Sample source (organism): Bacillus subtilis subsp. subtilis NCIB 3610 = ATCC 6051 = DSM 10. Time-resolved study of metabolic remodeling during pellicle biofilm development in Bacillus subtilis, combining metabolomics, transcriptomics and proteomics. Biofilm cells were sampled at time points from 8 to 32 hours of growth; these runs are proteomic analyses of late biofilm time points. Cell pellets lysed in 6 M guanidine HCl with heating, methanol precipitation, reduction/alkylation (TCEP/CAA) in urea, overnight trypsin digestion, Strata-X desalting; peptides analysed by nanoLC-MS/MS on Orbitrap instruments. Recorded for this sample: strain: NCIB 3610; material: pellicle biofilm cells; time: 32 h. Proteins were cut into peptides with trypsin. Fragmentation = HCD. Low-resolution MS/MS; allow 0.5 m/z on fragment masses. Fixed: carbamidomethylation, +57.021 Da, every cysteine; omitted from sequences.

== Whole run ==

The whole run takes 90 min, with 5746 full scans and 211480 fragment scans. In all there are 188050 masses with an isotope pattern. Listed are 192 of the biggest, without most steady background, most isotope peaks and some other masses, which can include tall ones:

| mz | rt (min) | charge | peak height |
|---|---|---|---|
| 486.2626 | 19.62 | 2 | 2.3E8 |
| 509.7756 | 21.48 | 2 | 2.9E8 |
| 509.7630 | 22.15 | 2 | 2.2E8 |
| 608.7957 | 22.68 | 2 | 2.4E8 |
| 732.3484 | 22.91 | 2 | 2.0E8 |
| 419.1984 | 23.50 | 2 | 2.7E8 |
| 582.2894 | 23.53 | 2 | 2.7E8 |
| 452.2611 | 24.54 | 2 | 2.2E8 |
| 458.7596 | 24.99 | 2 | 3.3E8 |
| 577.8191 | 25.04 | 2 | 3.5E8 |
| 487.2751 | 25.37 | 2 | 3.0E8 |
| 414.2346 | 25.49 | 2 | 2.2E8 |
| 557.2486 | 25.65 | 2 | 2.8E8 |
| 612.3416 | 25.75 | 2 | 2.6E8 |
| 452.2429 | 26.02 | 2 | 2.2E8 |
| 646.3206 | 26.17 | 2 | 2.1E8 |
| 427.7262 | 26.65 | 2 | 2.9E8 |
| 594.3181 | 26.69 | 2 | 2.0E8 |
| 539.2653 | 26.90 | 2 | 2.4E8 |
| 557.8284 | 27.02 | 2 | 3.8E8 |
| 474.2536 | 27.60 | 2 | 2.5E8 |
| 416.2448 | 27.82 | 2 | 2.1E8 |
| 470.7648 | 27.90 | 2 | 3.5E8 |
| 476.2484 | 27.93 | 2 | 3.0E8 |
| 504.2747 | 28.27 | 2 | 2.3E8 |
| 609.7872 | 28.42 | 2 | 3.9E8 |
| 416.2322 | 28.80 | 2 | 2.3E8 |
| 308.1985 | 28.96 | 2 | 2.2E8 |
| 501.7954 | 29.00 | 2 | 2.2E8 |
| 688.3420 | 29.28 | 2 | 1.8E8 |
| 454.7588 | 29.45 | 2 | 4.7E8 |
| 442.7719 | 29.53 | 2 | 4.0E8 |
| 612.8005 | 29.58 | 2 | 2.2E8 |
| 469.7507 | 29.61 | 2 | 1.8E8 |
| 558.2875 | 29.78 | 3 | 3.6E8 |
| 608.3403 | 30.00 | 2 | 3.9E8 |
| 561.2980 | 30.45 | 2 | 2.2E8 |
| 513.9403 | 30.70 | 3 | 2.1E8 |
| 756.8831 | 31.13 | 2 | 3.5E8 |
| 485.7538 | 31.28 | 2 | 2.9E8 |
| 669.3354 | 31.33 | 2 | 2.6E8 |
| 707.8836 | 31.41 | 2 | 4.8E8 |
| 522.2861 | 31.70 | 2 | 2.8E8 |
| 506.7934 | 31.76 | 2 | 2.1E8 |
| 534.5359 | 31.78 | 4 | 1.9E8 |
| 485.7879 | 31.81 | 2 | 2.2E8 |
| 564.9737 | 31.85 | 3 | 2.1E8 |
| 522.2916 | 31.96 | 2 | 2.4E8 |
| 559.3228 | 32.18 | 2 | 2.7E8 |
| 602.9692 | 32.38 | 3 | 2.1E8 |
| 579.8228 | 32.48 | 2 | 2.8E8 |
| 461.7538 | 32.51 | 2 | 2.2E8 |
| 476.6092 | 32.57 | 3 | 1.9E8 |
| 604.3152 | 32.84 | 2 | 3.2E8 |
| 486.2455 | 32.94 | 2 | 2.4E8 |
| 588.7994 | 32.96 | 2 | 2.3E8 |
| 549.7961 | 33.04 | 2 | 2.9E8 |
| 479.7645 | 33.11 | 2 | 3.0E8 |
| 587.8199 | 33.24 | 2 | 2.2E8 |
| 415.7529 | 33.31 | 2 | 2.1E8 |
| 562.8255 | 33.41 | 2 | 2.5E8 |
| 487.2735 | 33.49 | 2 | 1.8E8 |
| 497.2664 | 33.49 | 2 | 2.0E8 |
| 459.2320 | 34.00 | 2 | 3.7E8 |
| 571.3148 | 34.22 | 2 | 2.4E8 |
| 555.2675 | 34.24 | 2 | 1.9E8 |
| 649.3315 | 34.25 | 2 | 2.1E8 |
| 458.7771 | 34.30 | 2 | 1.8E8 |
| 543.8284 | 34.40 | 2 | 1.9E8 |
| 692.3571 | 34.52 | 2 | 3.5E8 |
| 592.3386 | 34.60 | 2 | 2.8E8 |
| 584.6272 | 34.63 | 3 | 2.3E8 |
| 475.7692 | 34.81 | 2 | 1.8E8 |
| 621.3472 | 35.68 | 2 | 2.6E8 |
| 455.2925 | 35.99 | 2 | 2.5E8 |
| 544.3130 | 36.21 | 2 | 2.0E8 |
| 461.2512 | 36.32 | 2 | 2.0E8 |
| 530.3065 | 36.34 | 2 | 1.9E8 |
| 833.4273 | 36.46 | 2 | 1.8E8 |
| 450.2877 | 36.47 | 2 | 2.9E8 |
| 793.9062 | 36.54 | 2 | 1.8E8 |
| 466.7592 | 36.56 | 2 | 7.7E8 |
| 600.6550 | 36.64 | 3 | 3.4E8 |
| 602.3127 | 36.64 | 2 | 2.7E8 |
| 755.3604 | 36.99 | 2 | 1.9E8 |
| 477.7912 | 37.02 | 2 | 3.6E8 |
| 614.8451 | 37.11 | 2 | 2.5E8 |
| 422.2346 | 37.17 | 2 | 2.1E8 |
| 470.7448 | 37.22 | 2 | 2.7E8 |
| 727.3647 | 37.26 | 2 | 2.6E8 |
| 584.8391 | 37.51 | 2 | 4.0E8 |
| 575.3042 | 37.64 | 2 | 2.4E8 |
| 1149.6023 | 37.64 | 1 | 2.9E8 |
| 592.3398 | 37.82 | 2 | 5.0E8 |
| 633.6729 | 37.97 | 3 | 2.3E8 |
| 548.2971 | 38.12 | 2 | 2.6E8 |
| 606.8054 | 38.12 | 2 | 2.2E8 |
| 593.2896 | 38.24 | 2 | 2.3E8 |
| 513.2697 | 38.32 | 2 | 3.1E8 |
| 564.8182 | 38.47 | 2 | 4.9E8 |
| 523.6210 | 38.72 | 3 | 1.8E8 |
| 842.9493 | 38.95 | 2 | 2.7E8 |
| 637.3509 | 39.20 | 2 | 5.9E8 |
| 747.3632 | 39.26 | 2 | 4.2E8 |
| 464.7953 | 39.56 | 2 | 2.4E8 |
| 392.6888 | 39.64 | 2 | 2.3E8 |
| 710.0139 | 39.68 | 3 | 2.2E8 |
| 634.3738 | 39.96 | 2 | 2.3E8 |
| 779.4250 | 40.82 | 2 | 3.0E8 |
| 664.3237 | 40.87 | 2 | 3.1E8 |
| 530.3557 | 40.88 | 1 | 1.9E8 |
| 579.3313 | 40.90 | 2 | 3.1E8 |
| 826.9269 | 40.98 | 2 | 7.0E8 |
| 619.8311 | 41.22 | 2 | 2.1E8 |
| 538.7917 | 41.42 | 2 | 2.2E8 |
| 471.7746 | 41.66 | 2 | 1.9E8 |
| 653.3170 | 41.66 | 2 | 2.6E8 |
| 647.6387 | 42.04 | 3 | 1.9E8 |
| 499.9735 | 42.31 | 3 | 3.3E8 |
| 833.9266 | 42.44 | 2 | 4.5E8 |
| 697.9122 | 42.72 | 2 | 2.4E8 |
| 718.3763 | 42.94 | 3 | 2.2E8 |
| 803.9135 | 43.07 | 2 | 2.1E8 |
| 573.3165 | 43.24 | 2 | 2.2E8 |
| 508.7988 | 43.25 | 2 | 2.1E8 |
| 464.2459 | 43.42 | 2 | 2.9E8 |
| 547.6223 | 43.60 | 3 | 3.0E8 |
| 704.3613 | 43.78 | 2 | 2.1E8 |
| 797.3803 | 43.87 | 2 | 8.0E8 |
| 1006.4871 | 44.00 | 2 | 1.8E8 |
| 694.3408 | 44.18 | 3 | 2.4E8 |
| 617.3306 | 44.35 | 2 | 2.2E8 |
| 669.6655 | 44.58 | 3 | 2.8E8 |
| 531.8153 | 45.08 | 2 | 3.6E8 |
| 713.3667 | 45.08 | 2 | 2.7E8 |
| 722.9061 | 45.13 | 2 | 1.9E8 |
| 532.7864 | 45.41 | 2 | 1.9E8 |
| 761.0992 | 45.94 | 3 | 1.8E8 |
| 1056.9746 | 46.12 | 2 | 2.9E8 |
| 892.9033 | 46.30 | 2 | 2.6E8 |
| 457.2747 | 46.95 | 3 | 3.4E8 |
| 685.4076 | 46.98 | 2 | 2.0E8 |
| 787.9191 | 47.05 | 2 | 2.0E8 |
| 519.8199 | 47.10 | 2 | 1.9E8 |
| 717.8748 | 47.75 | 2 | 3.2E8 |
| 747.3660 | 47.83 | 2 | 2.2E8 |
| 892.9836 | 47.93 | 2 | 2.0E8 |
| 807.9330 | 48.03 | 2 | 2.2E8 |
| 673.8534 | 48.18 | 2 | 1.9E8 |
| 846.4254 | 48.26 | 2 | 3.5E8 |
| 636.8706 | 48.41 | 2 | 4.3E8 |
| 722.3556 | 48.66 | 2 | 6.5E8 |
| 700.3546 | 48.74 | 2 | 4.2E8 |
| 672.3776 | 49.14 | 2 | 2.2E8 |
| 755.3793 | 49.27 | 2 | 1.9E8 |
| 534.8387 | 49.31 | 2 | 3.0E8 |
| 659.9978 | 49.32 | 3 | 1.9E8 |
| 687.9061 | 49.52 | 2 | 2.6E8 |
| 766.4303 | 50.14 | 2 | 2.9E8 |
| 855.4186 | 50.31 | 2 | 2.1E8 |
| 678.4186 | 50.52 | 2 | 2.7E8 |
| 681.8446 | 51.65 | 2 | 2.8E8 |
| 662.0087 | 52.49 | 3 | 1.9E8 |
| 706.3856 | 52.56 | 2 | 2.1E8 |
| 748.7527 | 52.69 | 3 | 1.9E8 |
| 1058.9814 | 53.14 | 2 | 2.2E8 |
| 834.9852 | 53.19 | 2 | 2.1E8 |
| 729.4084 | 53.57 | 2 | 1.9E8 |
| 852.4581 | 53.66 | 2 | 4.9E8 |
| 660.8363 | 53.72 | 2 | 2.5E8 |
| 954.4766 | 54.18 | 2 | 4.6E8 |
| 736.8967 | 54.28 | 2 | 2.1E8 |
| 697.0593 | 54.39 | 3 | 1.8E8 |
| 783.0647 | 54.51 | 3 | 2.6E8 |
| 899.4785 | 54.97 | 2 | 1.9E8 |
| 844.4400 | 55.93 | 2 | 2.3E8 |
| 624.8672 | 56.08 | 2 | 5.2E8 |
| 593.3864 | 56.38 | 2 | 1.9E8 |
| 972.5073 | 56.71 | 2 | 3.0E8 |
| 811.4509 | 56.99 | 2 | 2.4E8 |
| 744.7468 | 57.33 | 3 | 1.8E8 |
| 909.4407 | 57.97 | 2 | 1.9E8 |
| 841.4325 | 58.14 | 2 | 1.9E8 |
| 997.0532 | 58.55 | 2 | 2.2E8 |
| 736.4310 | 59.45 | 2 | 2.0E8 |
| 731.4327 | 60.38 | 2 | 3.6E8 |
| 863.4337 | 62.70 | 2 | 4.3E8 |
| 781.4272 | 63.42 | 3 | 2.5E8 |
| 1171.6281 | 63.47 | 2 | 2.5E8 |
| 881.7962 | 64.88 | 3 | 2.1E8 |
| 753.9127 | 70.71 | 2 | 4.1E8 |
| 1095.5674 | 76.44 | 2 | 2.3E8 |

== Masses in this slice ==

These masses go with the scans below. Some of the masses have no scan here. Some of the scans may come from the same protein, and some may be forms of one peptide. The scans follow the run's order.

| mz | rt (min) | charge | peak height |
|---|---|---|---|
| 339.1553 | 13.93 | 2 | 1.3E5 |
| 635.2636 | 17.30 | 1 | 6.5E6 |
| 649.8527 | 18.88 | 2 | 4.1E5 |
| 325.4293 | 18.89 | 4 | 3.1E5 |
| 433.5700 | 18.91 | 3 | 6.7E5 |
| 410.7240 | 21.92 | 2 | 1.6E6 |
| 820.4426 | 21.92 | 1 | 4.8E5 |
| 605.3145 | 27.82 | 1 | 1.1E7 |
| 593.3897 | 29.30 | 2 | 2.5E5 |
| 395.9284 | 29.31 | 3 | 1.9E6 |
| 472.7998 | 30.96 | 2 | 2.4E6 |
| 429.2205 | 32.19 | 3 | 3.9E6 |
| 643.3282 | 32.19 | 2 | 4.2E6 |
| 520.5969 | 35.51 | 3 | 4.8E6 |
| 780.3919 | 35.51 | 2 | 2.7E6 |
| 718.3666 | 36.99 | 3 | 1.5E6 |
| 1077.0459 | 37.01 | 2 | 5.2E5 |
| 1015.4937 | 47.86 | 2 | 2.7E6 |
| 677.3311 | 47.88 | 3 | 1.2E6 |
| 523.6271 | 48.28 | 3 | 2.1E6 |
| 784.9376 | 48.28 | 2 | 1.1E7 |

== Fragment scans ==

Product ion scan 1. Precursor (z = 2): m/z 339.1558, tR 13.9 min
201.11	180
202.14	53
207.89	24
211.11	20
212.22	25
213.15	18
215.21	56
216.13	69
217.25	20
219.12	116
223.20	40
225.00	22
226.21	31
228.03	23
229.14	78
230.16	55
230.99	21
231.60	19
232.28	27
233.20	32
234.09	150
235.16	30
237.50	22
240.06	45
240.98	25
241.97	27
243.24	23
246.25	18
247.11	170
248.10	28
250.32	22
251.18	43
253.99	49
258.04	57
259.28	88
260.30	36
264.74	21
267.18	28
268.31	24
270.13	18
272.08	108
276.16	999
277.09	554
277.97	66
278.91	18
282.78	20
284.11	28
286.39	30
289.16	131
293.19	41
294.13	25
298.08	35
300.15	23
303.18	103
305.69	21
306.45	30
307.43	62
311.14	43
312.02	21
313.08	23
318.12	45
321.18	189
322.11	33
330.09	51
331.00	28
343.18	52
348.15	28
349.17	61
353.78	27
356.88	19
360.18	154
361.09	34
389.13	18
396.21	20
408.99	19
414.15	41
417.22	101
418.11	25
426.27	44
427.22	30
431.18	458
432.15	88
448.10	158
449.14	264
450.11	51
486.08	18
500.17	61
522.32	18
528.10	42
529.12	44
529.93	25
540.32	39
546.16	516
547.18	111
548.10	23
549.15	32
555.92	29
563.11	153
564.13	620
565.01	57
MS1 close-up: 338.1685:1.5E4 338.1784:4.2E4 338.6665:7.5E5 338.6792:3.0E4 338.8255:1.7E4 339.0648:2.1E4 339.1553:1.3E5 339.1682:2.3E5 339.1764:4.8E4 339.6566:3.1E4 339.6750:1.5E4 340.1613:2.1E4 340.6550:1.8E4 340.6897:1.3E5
Peptide candidates:
1. MDAAGGR | 0.98
Protein: Probable xanthine dehydrogenase subunit D (pucD, O32144)
Ion assignments: 546.16: y(6)+ | 431.18: y(5)+ | 247.11: b(2)+ | 360.18: y(4)+ | 289.16: y(3)+ | 219.12: a(2)+ | 547.18: y(6)+ isotope | 272.08: y(3)-NH3+ | 432.15: y(5)+ isotope | 318.12: b(3)+

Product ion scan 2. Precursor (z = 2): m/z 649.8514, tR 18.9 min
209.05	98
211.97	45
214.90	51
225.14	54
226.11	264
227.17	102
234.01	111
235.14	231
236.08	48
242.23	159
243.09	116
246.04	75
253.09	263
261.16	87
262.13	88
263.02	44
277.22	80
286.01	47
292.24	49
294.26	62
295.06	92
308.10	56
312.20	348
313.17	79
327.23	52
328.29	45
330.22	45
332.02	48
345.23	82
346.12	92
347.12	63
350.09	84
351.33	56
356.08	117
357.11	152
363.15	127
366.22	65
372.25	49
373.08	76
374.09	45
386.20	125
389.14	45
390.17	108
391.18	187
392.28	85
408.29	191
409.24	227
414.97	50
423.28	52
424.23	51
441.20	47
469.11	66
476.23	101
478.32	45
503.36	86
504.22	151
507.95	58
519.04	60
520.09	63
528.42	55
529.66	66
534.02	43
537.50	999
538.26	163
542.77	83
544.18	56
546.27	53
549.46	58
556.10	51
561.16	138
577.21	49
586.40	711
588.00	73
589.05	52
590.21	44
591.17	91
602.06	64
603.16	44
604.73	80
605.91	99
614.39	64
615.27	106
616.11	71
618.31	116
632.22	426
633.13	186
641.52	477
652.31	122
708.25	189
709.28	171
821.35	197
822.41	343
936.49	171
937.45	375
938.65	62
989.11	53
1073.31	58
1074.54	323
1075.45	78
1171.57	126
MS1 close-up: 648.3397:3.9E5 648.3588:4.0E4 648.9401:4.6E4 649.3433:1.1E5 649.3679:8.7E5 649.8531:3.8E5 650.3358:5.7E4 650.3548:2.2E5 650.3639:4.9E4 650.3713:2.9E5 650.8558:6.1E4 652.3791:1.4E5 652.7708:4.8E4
Peptide candidates:
1. KPHDLGPLEHR | 0.95
2. PKHDLGPLEHR | 0.05
Protein: Probable xanthine dehydrogenase subunit D (pucD, O32144)
Ion assignments for the first candidate: 537.50: y(9)++ | 312.20: y(2)+ | 226.11: b(2)+ | 821.35: y(7)+ | 708.25: y(6)+ | 936.49: y(8)+ | 363.15: b(3)+ | 209.05: b(2)-NH3+ | 295.06: y(2)-NH3+ | 346.12: b(3)-NH3+ | 591.17: b(5)+ | 345.23: b(3)-H2O+ | 441.20: y(3)+ | 478.32: b(4)+

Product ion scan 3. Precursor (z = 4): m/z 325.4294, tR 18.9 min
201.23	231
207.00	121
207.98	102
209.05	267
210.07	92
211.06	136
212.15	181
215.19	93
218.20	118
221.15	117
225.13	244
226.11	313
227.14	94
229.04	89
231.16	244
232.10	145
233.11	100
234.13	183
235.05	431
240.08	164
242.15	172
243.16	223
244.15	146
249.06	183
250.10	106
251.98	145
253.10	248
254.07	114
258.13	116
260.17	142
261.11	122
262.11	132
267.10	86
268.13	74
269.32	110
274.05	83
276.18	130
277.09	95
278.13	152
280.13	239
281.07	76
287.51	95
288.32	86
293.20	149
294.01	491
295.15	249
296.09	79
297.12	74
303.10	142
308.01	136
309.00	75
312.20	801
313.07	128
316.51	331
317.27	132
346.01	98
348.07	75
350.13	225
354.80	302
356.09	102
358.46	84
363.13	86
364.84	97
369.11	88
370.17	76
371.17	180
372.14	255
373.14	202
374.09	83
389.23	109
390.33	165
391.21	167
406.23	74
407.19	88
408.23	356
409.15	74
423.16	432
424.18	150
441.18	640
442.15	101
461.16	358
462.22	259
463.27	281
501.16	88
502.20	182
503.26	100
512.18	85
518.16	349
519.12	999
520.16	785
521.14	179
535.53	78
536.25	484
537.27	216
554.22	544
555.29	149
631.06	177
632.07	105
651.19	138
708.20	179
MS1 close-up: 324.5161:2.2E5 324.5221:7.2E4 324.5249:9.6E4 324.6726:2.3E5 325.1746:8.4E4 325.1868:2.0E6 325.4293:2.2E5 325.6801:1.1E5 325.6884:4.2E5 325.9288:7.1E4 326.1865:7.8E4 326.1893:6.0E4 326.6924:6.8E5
Same neutral mass as scan 2, at another charge and at about the same time. The peaks in common include that scan's b(2)+, b(3)+, y(2)+, y(3)+ and y(6)+.
Peptide candidates:
1. KPHDLGPLEHR | 0.99
Protein: Probable xanthine dehydrogenase subunit D (pucD, O32144)
Ion assignments: 312.20: y(2)+ | 441.18: y(3)+ | 554.22: y(4)+ | 226.11: b(2)+ | 354.80: y(6)++ | 708.20: y(6)+ | 555.29: y(4)+ isotope | 651.19: y(5)+ | 442.15: y(3)+ isotope | 363.13: b(3)+

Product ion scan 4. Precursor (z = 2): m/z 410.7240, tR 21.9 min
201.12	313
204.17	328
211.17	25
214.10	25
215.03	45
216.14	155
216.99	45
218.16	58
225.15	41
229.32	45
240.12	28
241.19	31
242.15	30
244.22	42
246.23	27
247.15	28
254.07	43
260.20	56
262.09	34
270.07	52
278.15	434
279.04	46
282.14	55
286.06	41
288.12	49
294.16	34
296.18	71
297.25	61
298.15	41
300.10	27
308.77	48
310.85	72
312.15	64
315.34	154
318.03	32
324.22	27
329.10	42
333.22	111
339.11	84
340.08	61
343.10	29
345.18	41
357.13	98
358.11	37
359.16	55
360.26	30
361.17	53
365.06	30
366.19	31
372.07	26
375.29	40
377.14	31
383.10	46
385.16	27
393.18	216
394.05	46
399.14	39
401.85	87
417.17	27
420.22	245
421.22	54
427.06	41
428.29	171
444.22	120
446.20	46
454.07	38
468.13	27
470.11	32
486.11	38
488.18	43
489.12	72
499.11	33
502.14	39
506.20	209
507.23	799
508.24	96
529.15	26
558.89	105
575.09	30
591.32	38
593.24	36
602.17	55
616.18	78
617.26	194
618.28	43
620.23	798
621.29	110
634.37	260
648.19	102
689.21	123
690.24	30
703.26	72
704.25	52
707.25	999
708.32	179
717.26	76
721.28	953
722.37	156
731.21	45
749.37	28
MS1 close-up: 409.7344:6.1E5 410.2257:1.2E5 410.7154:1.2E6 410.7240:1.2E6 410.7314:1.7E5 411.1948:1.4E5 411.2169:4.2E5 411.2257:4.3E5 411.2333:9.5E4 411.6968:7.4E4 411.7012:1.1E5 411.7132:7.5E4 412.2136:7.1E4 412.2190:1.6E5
Peptide candidates:
1. LSLSSEGK | 0.99
Protein: Probable xanthine dehydrogenase subunit D (pucD, O32144)
Ion assignments: 707.25: y(7)+ | 507.23: y(5)+ | 620.23: y(6)+ | 204.17: y(2)+ | 201.12: b(2)+ | 420.22: y(4)+ | 617.26: b(6)+ | 708.32: y(7)+ isotope | 333.22: y(3)+ | 621.29: y(6)+ isotope | 508.24: y(5)+ isotope | 401.85: precursor-H2O++ | 296.18: b(3)-H2O+ | 421.22: y(4)+ isotope | 488.18: b(5)+ | 618.28: b(6)+ isotope

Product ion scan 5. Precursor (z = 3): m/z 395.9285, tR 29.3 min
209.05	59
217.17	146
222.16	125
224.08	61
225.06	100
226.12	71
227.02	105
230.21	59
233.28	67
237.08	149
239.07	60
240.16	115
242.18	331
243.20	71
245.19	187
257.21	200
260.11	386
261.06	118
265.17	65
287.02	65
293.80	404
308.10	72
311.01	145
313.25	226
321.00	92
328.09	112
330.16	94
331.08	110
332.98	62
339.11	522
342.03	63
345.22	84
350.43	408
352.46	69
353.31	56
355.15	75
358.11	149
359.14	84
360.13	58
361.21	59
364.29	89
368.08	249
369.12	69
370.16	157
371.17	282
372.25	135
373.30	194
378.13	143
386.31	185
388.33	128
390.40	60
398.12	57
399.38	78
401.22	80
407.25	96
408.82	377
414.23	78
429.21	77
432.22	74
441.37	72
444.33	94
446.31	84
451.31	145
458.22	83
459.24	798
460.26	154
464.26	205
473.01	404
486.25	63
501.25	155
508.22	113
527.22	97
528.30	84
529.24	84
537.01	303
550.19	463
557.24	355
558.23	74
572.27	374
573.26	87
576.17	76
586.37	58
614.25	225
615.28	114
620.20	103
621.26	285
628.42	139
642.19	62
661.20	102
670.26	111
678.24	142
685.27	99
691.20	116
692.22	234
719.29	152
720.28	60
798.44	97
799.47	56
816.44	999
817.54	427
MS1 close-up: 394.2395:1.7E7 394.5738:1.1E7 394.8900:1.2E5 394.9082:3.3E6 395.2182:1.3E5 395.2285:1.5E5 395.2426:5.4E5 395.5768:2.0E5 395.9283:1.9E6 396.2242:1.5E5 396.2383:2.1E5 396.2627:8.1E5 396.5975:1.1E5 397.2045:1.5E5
Peptide candidates:
1. LKKPFLAQLK | 0.99
Protein: Probable xanthine dehydrogenase subunit D (pucD, O32144)
Ion assignments: 816.44: y(7)+ | 459.24: y(4)+ | 817.54: y(7)+ isotope | 473.01: y(8)++ | 260.11: y(2)+ | 408.82: y(7)++ | 572.27: y(5)+ | 242.18: b(2)+ | 537.01: y(9)++ | 371.17: y(3)-NH3+ | 614.25: b(5)+ | 370.16: b(3)+ or y(3)-H2O+ | 460.26: y(4)+ isotope | 719.29: y(6)+ | 388.33: y(3)+ | 615.28: b(5)+ isotope | 798.44: b(7)+ | 364.29: b(6)++ | 573.26: y(5)+ isotope | 224.08: b(2)-H2O+ | 720.28: y(6)+ isotope | 799.47: b(7)+ isotope

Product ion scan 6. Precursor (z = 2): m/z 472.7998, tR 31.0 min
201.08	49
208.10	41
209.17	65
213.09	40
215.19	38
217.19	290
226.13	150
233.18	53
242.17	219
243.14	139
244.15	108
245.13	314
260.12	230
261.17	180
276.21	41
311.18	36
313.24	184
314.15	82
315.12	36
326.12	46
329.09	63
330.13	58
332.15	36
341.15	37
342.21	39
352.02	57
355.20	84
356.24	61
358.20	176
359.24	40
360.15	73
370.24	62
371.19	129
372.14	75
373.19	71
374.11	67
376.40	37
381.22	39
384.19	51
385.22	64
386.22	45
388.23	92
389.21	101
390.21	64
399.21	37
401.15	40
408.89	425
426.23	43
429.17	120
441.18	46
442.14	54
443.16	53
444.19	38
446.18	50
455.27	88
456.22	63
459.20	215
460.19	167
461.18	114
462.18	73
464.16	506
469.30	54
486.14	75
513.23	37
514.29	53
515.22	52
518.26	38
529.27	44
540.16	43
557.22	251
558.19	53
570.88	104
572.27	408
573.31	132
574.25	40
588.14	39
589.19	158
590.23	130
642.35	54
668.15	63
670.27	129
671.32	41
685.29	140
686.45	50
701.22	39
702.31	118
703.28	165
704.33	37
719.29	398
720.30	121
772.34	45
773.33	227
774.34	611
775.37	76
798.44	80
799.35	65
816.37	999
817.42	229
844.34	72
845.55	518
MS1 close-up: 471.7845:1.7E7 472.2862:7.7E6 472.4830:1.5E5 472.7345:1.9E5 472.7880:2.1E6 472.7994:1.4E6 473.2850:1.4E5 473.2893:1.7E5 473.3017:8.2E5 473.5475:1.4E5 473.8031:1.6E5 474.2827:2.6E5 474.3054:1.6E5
Against scan 5, the neutral mass is about 241.18 Da lighter. Recurring here: that scan's y(2)+, y(3)+, y(4)+, y(5)+, y(6)+, y(7)+ and y(7)++. Shifted by that mass: that scan's b(7)+ to 557.22 (b(5)+ here).
Peptide candidates:
1. KPFLAQLK | 0.99
Protein: Probable xanthine dehydrogenase subunit D (pucD, O32144)
Ion assignments: 816.37: y(7)+ | 464.16: precursor-H2O++ | 408.89: y(7)++ | 572.27: y(5)+ | 719.29: y(6)+ | 557.22: b(5)+ | 260.12: y(2)+ | 817.42: y(7)+ isotope | 242.17: y(2)-H2O+ | 459.20: y(4)+ | 226.13: b(2)+ | 685.29: b(6)+ | 573.31: y(5)+ isotope | 720.30: y(6)+ isotope | 702.31: y(6)-NH3+ | 388.23: y(3)+ | 355.20: b(3)-H2O+ | 798.44: b(7)+ | 486.14: b(4)+ | 442.14: y(4)-NH3+ | 558.19: b(5)+ isotope | 686.45: b(6)+ isotope | 208.10: b(2)-H2O+

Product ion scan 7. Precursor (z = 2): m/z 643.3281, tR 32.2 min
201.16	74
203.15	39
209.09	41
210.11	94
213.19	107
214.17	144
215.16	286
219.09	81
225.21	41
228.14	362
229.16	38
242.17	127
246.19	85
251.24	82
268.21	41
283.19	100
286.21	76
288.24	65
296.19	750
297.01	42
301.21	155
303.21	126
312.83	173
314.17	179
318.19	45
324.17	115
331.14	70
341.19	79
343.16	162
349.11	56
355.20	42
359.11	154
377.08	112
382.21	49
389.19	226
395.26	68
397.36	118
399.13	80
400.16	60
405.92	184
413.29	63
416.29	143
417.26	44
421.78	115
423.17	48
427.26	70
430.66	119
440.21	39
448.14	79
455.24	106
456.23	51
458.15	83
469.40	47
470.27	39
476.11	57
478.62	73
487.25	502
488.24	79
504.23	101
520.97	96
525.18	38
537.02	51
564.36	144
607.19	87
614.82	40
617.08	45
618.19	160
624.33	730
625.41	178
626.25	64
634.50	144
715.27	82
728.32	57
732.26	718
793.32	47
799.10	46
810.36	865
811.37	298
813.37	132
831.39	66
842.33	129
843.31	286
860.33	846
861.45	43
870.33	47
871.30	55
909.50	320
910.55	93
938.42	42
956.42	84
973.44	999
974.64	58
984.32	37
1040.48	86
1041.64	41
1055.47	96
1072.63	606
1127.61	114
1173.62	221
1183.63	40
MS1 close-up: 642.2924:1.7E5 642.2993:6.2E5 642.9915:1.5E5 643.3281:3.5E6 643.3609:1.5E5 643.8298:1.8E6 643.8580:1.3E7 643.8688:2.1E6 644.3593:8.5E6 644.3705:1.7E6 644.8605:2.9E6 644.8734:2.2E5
Peptide candidates:
1. GTSMVWHAIQR | 0.99
Protein: Probable xanthine dehydrogenase subunit D (pucD, O32144)
Ion assignments: 810.36: y(6)+ | 624.33: y(5)+ | 487.25: y(4)+ | 228.14: b(3)-H2O+ | 909.50: y(7)+ | 811.37: y(6)+ isotope | 405.92: y(6)++ | 625.41: y(5)+ isotope | 312.83: y(5)++ | 359.11: b(4)-H2O+ | 634.50: precursor-H2O++ | 564.36: y(9)++ | 416.29: y(3)+ | 303.21: y(2)+ | 1127.61: y(9)+ | 377.08: b(4)+ | 455.24: y(7)++ | 520.97: y(8)++ | 910.55: y(7)+ isotope | 1040.48: y(8)+ | 246.19: b(3)+ | 458.15: b(5)-H2O+ | 399.13: y(3)-NH3+ | 488.24: y(4)+ isotope | 448.14: a(5)+ | 286.21: y(2)-NH3+ | 476.11: b(5)+ | 349.11: a(4)+ | 870.33: b(8)+ | 793.32: y(6)-NH3+ | 417.26: y(3)+ isotope | 1041.64: y(8)+ isotope | 614.82: y(10)++

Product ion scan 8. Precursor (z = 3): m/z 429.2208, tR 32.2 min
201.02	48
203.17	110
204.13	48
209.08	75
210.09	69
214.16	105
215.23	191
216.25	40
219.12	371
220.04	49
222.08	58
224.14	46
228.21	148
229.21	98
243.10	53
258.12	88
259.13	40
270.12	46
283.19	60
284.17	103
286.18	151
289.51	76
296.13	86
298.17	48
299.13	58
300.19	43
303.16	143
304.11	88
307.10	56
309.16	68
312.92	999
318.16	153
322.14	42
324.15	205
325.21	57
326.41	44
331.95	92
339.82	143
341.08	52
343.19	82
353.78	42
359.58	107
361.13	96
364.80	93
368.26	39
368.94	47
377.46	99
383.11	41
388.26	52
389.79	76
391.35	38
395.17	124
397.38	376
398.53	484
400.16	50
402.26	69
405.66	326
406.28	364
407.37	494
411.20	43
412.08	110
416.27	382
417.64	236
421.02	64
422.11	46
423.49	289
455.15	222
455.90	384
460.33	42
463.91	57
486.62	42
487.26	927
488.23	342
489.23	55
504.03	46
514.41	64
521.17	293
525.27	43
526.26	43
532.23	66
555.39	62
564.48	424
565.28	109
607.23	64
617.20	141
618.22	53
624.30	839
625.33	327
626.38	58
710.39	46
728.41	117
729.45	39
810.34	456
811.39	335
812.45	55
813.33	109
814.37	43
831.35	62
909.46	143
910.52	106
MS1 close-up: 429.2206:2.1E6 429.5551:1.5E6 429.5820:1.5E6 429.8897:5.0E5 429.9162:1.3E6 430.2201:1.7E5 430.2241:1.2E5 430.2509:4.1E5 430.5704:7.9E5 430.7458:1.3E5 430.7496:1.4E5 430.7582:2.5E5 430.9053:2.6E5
Same neutral mass as scan 7, at another charge and at about the same time. Recurring here: that scan's y(5)+, y(5)++, y(6)+, y(6)++, y(7)+, y(7)++, y(8)++ and y(9)++.
Peptide candidates:
1. GTSMVWHAIQR | 0.99
Protein: Probable xanthine dehydrogenase subunit D (pucD, O32144)
Ion assignments: 312.92: y(5)++ | 487.26: y(4)+ | 624.30: y(5)+ | 810.34: y(6)+ | 564.48: y(9)++ | 416.27: y(3)+ | 488.23: y(4)+ isotope | 625.33: y(5)+ isotope | 405.66: y(6)++ | 521.17: y(8)++ | 423.49: precursor-H2O+++ | 455.15: y(7)++ | 286.18: y(2)-NH3+ | 303.16: y(2)+ | 909.46: y(7)+ | 910.52: y(7)+ isotope | 331.95: b(6)++

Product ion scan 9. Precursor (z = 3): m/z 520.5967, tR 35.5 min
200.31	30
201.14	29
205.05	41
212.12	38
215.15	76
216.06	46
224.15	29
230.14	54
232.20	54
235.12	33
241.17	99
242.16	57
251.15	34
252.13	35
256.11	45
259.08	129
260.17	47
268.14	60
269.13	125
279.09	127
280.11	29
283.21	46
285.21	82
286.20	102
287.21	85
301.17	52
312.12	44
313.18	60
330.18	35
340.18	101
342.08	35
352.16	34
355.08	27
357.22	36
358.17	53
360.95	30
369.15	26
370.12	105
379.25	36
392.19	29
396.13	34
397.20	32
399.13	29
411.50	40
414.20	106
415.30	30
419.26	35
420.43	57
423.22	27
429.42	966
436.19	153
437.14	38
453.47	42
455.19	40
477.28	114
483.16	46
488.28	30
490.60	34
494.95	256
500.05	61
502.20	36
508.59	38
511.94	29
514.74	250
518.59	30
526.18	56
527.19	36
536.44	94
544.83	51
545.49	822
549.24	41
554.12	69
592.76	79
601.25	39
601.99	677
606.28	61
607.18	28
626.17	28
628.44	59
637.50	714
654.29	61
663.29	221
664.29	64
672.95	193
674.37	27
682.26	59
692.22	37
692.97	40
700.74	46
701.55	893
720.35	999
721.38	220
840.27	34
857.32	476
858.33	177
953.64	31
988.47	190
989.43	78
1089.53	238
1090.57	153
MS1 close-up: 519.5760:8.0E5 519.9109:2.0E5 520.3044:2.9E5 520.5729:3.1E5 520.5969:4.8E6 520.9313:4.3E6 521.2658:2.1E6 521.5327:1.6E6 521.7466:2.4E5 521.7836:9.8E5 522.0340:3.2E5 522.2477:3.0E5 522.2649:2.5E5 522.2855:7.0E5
Peptide candidates:
1. GTGAAITMHGGGLGFGR | 0.99
Protein: Probable xanthine dehydrogenase subunit D (pucD, O32144)
Ion assignments: 720.35: y(8)+ | 429.42: y(9)++ | 701.55: y(15)++ | 545.49: y(11)++ | 637.50: y(13)++ | 601.99: y(12)++ | 857.32: y(9)+ | 494.95: y(10)++ | 514.74: precursor-H2O+++ | 1089.53: y(11)+ | 663.29: y(7)+ | 721.38: y(8)+ isotope | 672.95: y(14)++ | 988.47: y(10)+ | 858.33: y(9)+ isotope | 1090.57: y(11)+ isotope | 436.19: y(4)+ | 259.08: a(4)+ | 269.13: b(4)-H2O+ | 340.18: b(5)-H2O+ | 536.44: y(11)-H2O++ | 989.43: y(10)+ isotope | 664.29: y(7)+ isotope | 606.28: y(6)+ | 232.20: y(2)+ | 358.17: b(5)+ | 549.24: y(5)+ | 437.14: y(4)+ isotope | 379.25: y(3)+ | 607.18: y(6)+ isotope

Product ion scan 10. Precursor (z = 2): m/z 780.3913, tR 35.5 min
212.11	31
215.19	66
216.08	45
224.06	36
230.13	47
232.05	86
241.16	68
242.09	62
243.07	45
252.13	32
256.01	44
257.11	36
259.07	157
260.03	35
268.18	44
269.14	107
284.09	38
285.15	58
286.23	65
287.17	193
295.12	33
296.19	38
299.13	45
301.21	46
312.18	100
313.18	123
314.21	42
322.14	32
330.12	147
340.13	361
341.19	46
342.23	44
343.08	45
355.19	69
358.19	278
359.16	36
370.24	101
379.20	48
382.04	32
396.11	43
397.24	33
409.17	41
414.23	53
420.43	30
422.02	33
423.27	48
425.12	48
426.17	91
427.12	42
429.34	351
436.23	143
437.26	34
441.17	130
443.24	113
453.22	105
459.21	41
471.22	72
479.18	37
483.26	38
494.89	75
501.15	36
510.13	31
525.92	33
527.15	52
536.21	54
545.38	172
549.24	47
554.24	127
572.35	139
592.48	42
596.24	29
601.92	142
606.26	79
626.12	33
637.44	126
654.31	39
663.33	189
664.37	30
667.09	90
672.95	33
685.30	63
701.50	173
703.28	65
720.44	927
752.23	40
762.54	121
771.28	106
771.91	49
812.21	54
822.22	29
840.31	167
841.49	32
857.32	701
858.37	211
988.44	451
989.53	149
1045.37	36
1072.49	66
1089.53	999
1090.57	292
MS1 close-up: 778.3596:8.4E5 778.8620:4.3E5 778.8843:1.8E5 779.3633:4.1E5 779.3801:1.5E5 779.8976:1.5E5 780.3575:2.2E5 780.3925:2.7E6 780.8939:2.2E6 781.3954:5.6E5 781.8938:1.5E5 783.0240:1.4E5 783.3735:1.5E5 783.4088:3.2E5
Same neutral mass as scan 9, in a different charge state and at about the same time. Recurring here: scan 9's y(9)+, y(9)++, y(10)+, y(11)+, y(11)++, y(12)++, y(13)++ and y(15)++.
Peptide candidates:
1. GTGAAITMHGGGLGFGR | 0.99
Protein: Probable xanthine dehydrogenase subunit D (pucD, O32144)
Ion assignments: 1089.53: y(11)+ | 720.44: y(8)+ | 857.32: y(9)+ | 988.44: y(10)+ | 340.13: b(5)-H2O+ | 429.34: y(9)++ | 1090.57: y(11)+ isotope | 358.19: b(5)+ | 858.37: y(9)+ isotope | 287.17: b(4)+ | 663.33: y(7)+ | 701.50: y(15)++ | 545.38: y(11)++ | 259.07: a(4)+ | 989.53: y(10)+ isotope | 330.12: a(5)+ | 436.23: y(4)+ | 601.92: y(12)++ | 572.35: b(7)+ | 554.24: b(7)-H2O+ | 637.44: y(13)++ | 443.24: a(6)+ | 269.14: b(4)-H2O+ | 771.28: precursor-H2O++ | 453.22: b(6)-H2O+ | 232.05: y(2)+ | 606.26: y(6)+ | 471.22: b(6)+ | 1072.49: y(11)-NH3+ | 685.30: b(8)-H2O+ | 379.20: y(3)+ | 549.24: y(5)+ | 359.16: b(5)+ isotope | 437.26: y(4)+ isotope | 664.37: y(7)+ isotope

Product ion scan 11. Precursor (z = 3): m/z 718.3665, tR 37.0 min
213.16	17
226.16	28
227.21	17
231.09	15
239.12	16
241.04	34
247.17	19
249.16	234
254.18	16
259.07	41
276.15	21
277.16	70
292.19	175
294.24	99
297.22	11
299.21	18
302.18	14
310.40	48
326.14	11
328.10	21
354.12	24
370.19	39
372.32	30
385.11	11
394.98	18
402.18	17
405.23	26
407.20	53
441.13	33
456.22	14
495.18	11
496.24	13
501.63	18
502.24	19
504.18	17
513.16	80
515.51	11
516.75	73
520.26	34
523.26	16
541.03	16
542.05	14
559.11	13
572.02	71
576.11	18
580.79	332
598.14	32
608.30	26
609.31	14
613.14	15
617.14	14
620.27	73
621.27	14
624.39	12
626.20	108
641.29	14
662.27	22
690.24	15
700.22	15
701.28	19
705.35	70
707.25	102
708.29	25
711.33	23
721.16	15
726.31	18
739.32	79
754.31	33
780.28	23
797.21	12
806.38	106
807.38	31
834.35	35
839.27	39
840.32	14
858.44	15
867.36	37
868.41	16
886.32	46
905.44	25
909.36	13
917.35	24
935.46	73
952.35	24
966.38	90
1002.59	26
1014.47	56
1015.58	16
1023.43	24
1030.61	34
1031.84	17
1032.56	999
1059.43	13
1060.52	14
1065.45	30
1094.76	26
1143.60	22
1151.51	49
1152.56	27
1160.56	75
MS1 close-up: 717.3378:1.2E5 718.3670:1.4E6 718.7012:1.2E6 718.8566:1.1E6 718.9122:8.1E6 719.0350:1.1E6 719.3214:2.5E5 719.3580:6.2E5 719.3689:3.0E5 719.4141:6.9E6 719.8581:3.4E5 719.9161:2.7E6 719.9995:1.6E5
Peptide candidates:
1. LIDCEHAIAAGPVVSPQGYR | 0.90
Protein: Probable xanthine dehydrogenase subunit D (pucD, O32144)
Ion assignments: 806.38: y(7)+ | 707.25: y(6)+ | 620.27: y(5)+ | 1151.51: b(11)+ | 839.27: b(7)+ | 807.38: y(7)+ isotope | 1152.56: b(11)+ isotope | 1002.59: y(9)+ | 708.29: y(6)+ isotope | 905.44: y(8)+ | 1023.43: b(9)+ | 952.35: b(8)+ | 621.27: y(5)+ isotope | 840.32: b(7)+ isotope

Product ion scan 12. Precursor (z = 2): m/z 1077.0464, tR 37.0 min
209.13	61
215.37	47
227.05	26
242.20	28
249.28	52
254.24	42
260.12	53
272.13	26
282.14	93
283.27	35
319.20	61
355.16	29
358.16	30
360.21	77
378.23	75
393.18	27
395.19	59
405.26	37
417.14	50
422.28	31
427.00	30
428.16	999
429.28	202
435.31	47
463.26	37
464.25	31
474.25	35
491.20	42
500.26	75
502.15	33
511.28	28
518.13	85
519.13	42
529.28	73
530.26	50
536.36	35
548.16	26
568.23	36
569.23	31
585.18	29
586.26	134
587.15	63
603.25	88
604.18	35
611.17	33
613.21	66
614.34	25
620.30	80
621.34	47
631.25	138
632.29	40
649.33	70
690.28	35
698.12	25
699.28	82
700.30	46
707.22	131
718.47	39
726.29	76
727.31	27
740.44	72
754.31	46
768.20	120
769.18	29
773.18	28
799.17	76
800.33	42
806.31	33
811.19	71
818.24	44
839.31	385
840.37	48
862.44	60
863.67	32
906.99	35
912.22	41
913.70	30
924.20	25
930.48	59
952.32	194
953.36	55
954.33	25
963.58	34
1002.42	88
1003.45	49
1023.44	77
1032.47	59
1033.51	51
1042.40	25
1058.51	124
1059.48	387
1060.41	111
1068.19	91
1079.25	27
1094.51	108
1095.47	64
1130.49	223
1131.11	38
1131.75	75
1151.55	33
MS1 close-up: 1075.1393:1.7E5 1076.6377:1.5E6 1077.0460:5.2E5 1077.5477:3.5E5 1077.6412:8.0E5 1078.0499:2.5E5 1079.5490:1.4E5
The same neutral mass as scan 11, in a different charge state and at about the same time. Shared peaks include that scan's b(7)+, b(8)+, b(9)+, b(11)+, y(5)+, y(6)+, y(7)+ and y(9)+.
Peptide candidates:
1. LIDCEHAIAAGPVVSPQGYR | 0.99
Protein: Probable xanthine dehydrogenase subunit D (pucD, O32144)
Ion assignments: 1059.48: y(10)+ | 839.31: b(7)+ | 1130.49: y(11)+ | 952.32: b(8)+ | 631.25: b(5)+ | 707.22: y(6)+ | 768.20: b(6)+ | 1060.41: y(10)+ isotope | 1094.51: b(10)+ | 1068.19: precursor-H2O++ | 603.25: a(5)+ or y(5)-NH3+ | 1002.42: y(9)+ | 620.30: y(5)+ | 1023.44: b(9)+ | 613.21: b(5)-H2O+ | 1095.47: b(10)+ isotope | 209.13: b(2)-H2O+ | 395.19: y(3)+ | 953.36: b(8)+ isotope | 1003.45: y(9)+ isotope | 840.37: b(7)+ isotope | 632.29: b(5)+ isotope | 690.28: y(6)-NH3+ | 474.25: a(4)+ | 1151.55: b(11)+ | 806.31: y(7)+ | 502.15: b(4)+ | 769.18: b(6)+ isotope | 227.05: b(2)+ | 614.34: b(5)-H2O+ isotope

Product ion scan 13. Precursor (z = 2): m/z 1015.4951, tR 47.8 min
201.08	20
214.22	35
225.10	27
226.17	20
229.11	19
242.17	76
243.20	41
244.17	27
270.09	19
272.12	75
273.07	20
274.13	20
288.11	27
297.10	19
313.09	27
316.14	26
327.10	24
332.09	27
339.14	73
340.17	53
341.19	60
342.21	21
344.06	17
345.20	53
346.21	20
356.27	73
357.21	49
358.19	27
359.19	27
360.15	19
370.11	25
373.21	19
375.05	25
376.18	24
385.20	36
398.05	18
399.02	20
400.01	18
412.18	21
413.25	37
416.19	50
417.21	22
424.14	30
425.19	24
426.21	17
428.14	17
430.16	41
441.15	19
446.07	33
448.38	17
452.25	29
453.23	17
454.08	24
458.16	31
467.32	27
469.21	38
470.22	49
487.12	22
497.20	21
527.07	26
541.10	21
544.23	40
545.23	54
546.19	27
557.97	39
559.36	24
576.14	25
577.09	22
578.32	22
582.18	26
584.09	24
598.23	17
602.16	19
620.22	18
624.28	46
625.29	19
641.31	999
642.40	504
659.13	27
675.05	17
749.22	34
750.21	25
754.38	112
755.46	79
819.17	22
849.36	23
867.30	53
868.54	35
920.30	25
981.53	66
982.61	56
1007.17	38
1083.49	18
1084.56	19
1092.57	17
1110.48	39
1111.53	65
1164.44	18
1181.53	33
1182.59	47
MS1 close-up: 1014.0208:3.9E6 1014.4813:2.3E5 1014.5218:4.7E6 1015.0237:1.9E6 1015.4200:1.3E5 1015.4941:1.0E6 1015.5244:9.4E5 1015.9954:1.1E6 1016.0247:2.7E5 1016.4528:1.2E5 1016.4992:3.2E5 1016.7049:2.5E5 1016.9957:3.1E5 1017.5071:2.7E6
Peptide candidates:
1. AAEWSGCSAENLIPGAAGLR | 0.99
Protein: Probable xanthine dehydrogenase subunit D (pucD, O32144)
Ion assignments: 641.31: y(7)+ | 642.40: y(7)+ isotope | 754.38: y(8)+ | 272.12: b(3)+ | 981.53: y(10)+ | 545.23: b(5)+ | 345.20: y(3)+ | 416.19: y(4)+ | 470.22: y(5)-NH3+ | 624.28: y(7)-NH3+ | 430.16: a(4)+ | 544.23: y(6)+ | 1110.48: y(11)+ | 469.21: y(5)-H2O+ | 1181.53: y(12)+ | 458.16: b(4)+ | 288.11: y(2)+ | 527.07: b(5)-H2O+ | 920.30: b(9)+ | 584.09: b(6)-H2O+ | 625.29: y(7)-NH3+ isotope

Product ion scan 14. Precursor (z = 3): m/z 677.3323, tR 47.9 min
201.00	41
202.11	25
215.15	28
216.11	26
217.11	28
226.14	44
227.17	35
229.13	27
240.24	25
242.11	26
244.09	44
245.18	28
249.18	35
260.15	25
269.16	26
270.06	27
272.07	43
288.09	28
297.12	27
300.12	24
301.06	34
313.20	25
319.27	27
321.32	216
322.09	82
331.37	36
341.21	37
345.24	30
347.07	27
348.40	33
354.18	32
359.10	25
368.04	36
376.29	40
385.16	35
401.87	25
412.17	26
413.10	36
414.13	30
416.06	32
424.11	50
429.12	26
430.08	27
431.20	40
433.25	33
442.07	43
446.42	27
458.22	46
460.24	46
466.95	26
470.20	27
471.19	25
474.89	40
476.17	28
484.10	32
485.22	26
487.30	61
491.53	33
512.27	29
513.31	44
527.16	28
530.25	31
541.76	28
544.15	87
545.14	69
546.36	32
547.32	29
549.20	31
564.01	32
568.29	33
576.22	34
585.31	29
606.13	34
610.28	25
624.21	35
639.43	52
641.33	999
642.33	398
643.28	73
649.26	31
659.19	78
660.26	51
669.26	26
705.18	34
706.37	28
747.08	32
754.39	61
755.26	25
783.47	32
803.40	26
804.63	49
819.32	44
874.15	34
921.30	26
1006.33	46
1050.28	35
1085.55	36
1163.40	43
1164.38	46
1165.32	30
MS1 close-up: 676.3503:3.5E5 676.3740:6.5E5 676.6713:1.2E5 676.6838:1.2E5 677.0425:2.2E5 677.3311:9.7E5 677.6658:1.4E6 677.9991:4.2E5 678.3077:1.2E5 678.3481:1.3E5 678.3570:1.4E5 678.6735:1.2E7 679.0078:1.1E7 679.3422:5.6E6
The same neutral mass as scan 13, in a different charge state and at about the same time. The peaks in common include scan 13's b(3)+, b(4)+, y(2)+, y(3)+, y(6)+, y(7)+ and y(8)+.
Peptide candidates:
1. AAEWSGCSAENLIPGAAGLR | 0.99
Protein: Probable xanthine dehydrogenase subunit D (pucD, O32144)
Ion assignments: 641.33: y(7)+ | 642.33: y(7)+ isotope | 321.32: y(7)++ | 544.15: y(6)+ | 487.30: y(5)+ | 754.39: y(8)+ | 458.22: b(4)+ | 1163.40: b(11)+ | 272.07: b(3)+ | 345.24: y(3)+ | 288.09: y(2)+ | 755.26: y(8)+ isotope

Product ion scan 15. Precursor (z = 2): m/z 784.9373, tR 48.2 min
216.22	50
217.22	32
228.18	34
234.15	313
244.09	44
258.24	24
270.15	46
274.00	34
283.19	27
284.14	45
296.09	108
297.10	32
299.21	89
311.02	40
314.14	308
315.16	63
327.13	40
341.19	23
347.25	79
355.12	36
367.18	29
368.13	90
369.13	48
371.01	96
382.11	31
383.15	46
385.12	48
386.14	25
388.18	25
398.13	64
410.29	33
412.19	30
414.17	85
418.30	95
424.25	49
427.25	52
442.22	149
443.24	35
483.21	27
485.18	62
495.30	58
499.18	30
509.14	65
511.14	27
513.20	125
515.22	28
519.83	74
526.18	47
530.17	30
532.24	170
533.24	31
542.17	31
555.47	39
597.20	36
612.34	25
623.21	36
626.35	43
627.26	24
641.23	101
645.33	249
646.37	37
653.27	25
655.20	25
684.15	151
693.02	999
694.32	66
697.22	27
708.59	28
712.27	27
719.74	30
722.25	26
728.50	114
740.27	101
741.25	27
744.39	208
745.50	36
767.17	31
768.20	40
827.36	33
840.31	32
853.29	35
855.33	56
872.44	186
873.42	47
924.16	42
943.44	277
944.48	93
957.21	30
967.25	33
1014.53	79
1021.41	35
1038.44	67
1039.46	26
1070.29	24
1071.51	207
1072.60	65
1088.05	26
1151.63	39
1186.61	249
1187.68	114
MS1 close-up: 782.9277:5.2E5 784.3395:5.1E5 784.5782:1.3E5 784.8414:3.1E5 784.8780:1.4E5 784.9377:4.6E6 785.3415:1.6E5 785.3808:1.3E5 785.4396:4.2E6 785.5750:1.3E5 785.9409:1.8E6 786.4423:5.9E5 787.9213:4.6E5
Peptide candidates:
1. IAPTDGAAQVLNAISK | 0.99
Protein: Probable xanthine dehydrogenase subunit D (pucD, O32144)
Ion assignments: 693.02: y(14)++ | 234.15: y(2)+ | 943.44: y(9)+ | 1186.61: y(12)+ | 645.33: y(6)+ | 744.39: y(7)+ | 1071.51: y(11)+ | 872.44: y(8)+ | 532.24: y(5)+ | 728.50: y(15)++ | 1187.68: y(12)+ isotope | 418.30: y(4)+ | 944.48: y(9)+ isotope | 347.25: y(3)+ | 1014.53: y(10)+ | 1072.60: y(11)+ isotope | 873.42: y(8)+ isotope | 383.15: b(4)+ | 626.35: b(7)+ | 1151.63: b(12)+ | 646.37: y(6)+ isotope | 745.50: y(7)+ isotope | 355.12: a(4)+ | 533.24: y(5)+ isotope | 515.22: y(5)-NH3+ | 697.22: b(8)+

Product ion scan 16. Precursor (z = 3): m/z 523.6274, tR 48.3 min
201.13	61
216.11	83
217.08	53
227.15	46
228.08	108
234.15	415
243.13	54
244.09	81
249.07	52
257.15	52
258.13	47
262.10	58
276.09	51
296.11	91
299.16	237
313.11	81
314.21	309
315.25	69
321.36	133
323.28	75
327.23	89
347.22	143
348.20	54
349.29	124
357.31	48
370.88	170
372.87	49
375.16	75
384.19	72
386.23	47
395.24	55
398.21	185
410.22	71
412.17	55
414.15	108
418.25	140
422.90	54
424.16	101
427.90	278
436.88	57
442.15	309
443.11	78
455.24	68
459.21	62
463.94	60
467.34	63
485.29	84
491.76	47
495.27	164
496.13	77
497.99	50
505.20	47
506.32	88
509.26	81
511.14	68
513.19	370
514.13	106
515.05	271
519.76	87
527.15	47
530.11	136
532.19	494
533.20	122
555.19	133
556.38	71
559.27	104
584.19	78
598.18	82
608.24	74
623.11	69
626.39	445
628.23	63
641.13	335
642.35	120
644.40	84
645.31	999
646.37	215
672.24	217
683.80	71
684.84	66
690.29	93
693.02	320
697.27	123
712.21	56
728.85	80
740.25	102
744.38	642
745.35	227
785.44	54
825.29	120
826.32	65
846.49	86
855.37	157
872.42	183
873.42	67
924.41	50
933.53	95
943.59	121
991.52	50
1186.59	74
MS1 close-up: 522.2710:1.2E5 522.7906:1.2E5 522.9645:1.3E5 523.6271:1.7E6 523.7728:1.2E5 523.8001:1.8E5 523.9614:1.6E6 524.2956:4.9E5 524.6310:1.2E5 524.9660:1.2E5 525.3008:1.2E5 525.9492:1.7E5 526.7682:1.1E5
Same neutral mass as scan 15, at another charge and at about the same time. Shared peaks include that scan's y(5)+, y(6)+, y(7)+, y(8)+, y(9)+, y(12)+, y(14)++ and y(15)++.
Peptide candidates:
1. IAPTDGAAQVLNAISK | 0.99
Protein: Probable xanthine dehydrogenase subunit D (pucD, O32144)
Ion assignments: 645.31: y(6)+ | 744.38: y(7)+ | 532.19: y(5)+ | 626.39: b(7)+ | 234.15: y(2)+ | 693.02: y(14)++ | 427.90: y(8)-H2O++ | 745.35: y(7)+ isotope | 646.37: y(6)+ isotope | 872.42: y(8)+ | 347.22: y(3)+ | 418.25: y(4)+ | 555.19: b(6)+ | 349.29: b(8)++ | 697.27: b(8)+ | 533.20: y(5)+ isotope | 943.59: y(9)+ | 825.29: b(9)+ | 519.76: b(11)++ | 644.40: y(13)++ | 216.11: y(2)-H2O+ | 728.85: y(15)++ | 608.24: b(7)-H2O+ | 1186.59: y(12)+ | 873.42: y(8)+ isotope | 826.32: b(9)+ isotope | 436.88: y(8)++ | 924.41: b(10)+

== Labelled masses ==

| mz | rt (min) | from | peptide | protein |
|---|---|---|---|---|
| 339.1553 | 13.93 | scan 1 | MDAAGGR | pucD |
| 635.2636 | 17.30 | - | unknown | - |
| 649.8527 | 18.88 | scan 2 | KPHDLGPLEHR | pucD |
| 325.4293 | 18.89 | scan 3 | KPHDLGPLEHR | pucD |
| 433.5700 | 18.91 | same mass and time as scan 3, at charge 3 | KPHDLGPLEHR | pucD |
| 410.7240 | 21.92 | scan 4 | LSLSSEGK | pucD |
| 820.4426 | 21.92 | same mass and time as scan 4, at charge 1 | LSLSSEGK | pucD |
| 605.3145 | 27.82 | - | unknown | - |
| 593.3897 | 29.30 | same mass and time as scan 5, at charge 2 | LKKPFLAQLK | pucD |
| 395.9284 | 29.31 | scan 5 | LKKPFLAQLK | pucD |
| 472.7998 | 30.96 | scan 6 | KPFLAQLK | pucD |
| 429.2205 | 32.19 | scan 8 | GTSMVWHAIQR | pucD |
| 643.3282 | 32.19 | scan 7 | GTSMVWHAIQR | pucD |
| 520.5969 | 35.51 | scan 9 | GTGAAITMHGGGLGFGR | pucD |
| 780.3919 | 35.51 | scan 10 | GTGAAITMHGGGLGFGR | pucD |
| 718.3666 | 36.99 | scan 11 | LIDCEHAIAAGPVVSPQGYR | pucD |
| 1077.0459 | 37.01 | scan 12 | LIDCEHAIAAGPVVSPQGYR | pucD |
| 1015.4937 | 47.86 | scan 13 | AAEWSGCSAENLIPGAAGLR | pucD |
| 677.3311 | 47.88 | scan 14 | AAEWSGCSAENLIPGAAGLR | pucD |
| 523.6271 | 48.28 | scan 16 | IAPTDGAAQVLNAISK | pucD |
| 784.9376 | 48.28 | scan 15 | IAPTDGAAQVLNAISK | pucD |

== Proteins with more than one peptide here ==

- Scans 1, 2, 3, 4, 5, 6, 7, 8, 9, 10, 11, 12, 13, 14, 15 and 16: 10 peptides of Probable xanthine dehydrogenase subunit D (pucD, O32144). These scans cover residues 383-409, 426-457, 511-531, 534-553 and 615-634 of its 745 residues.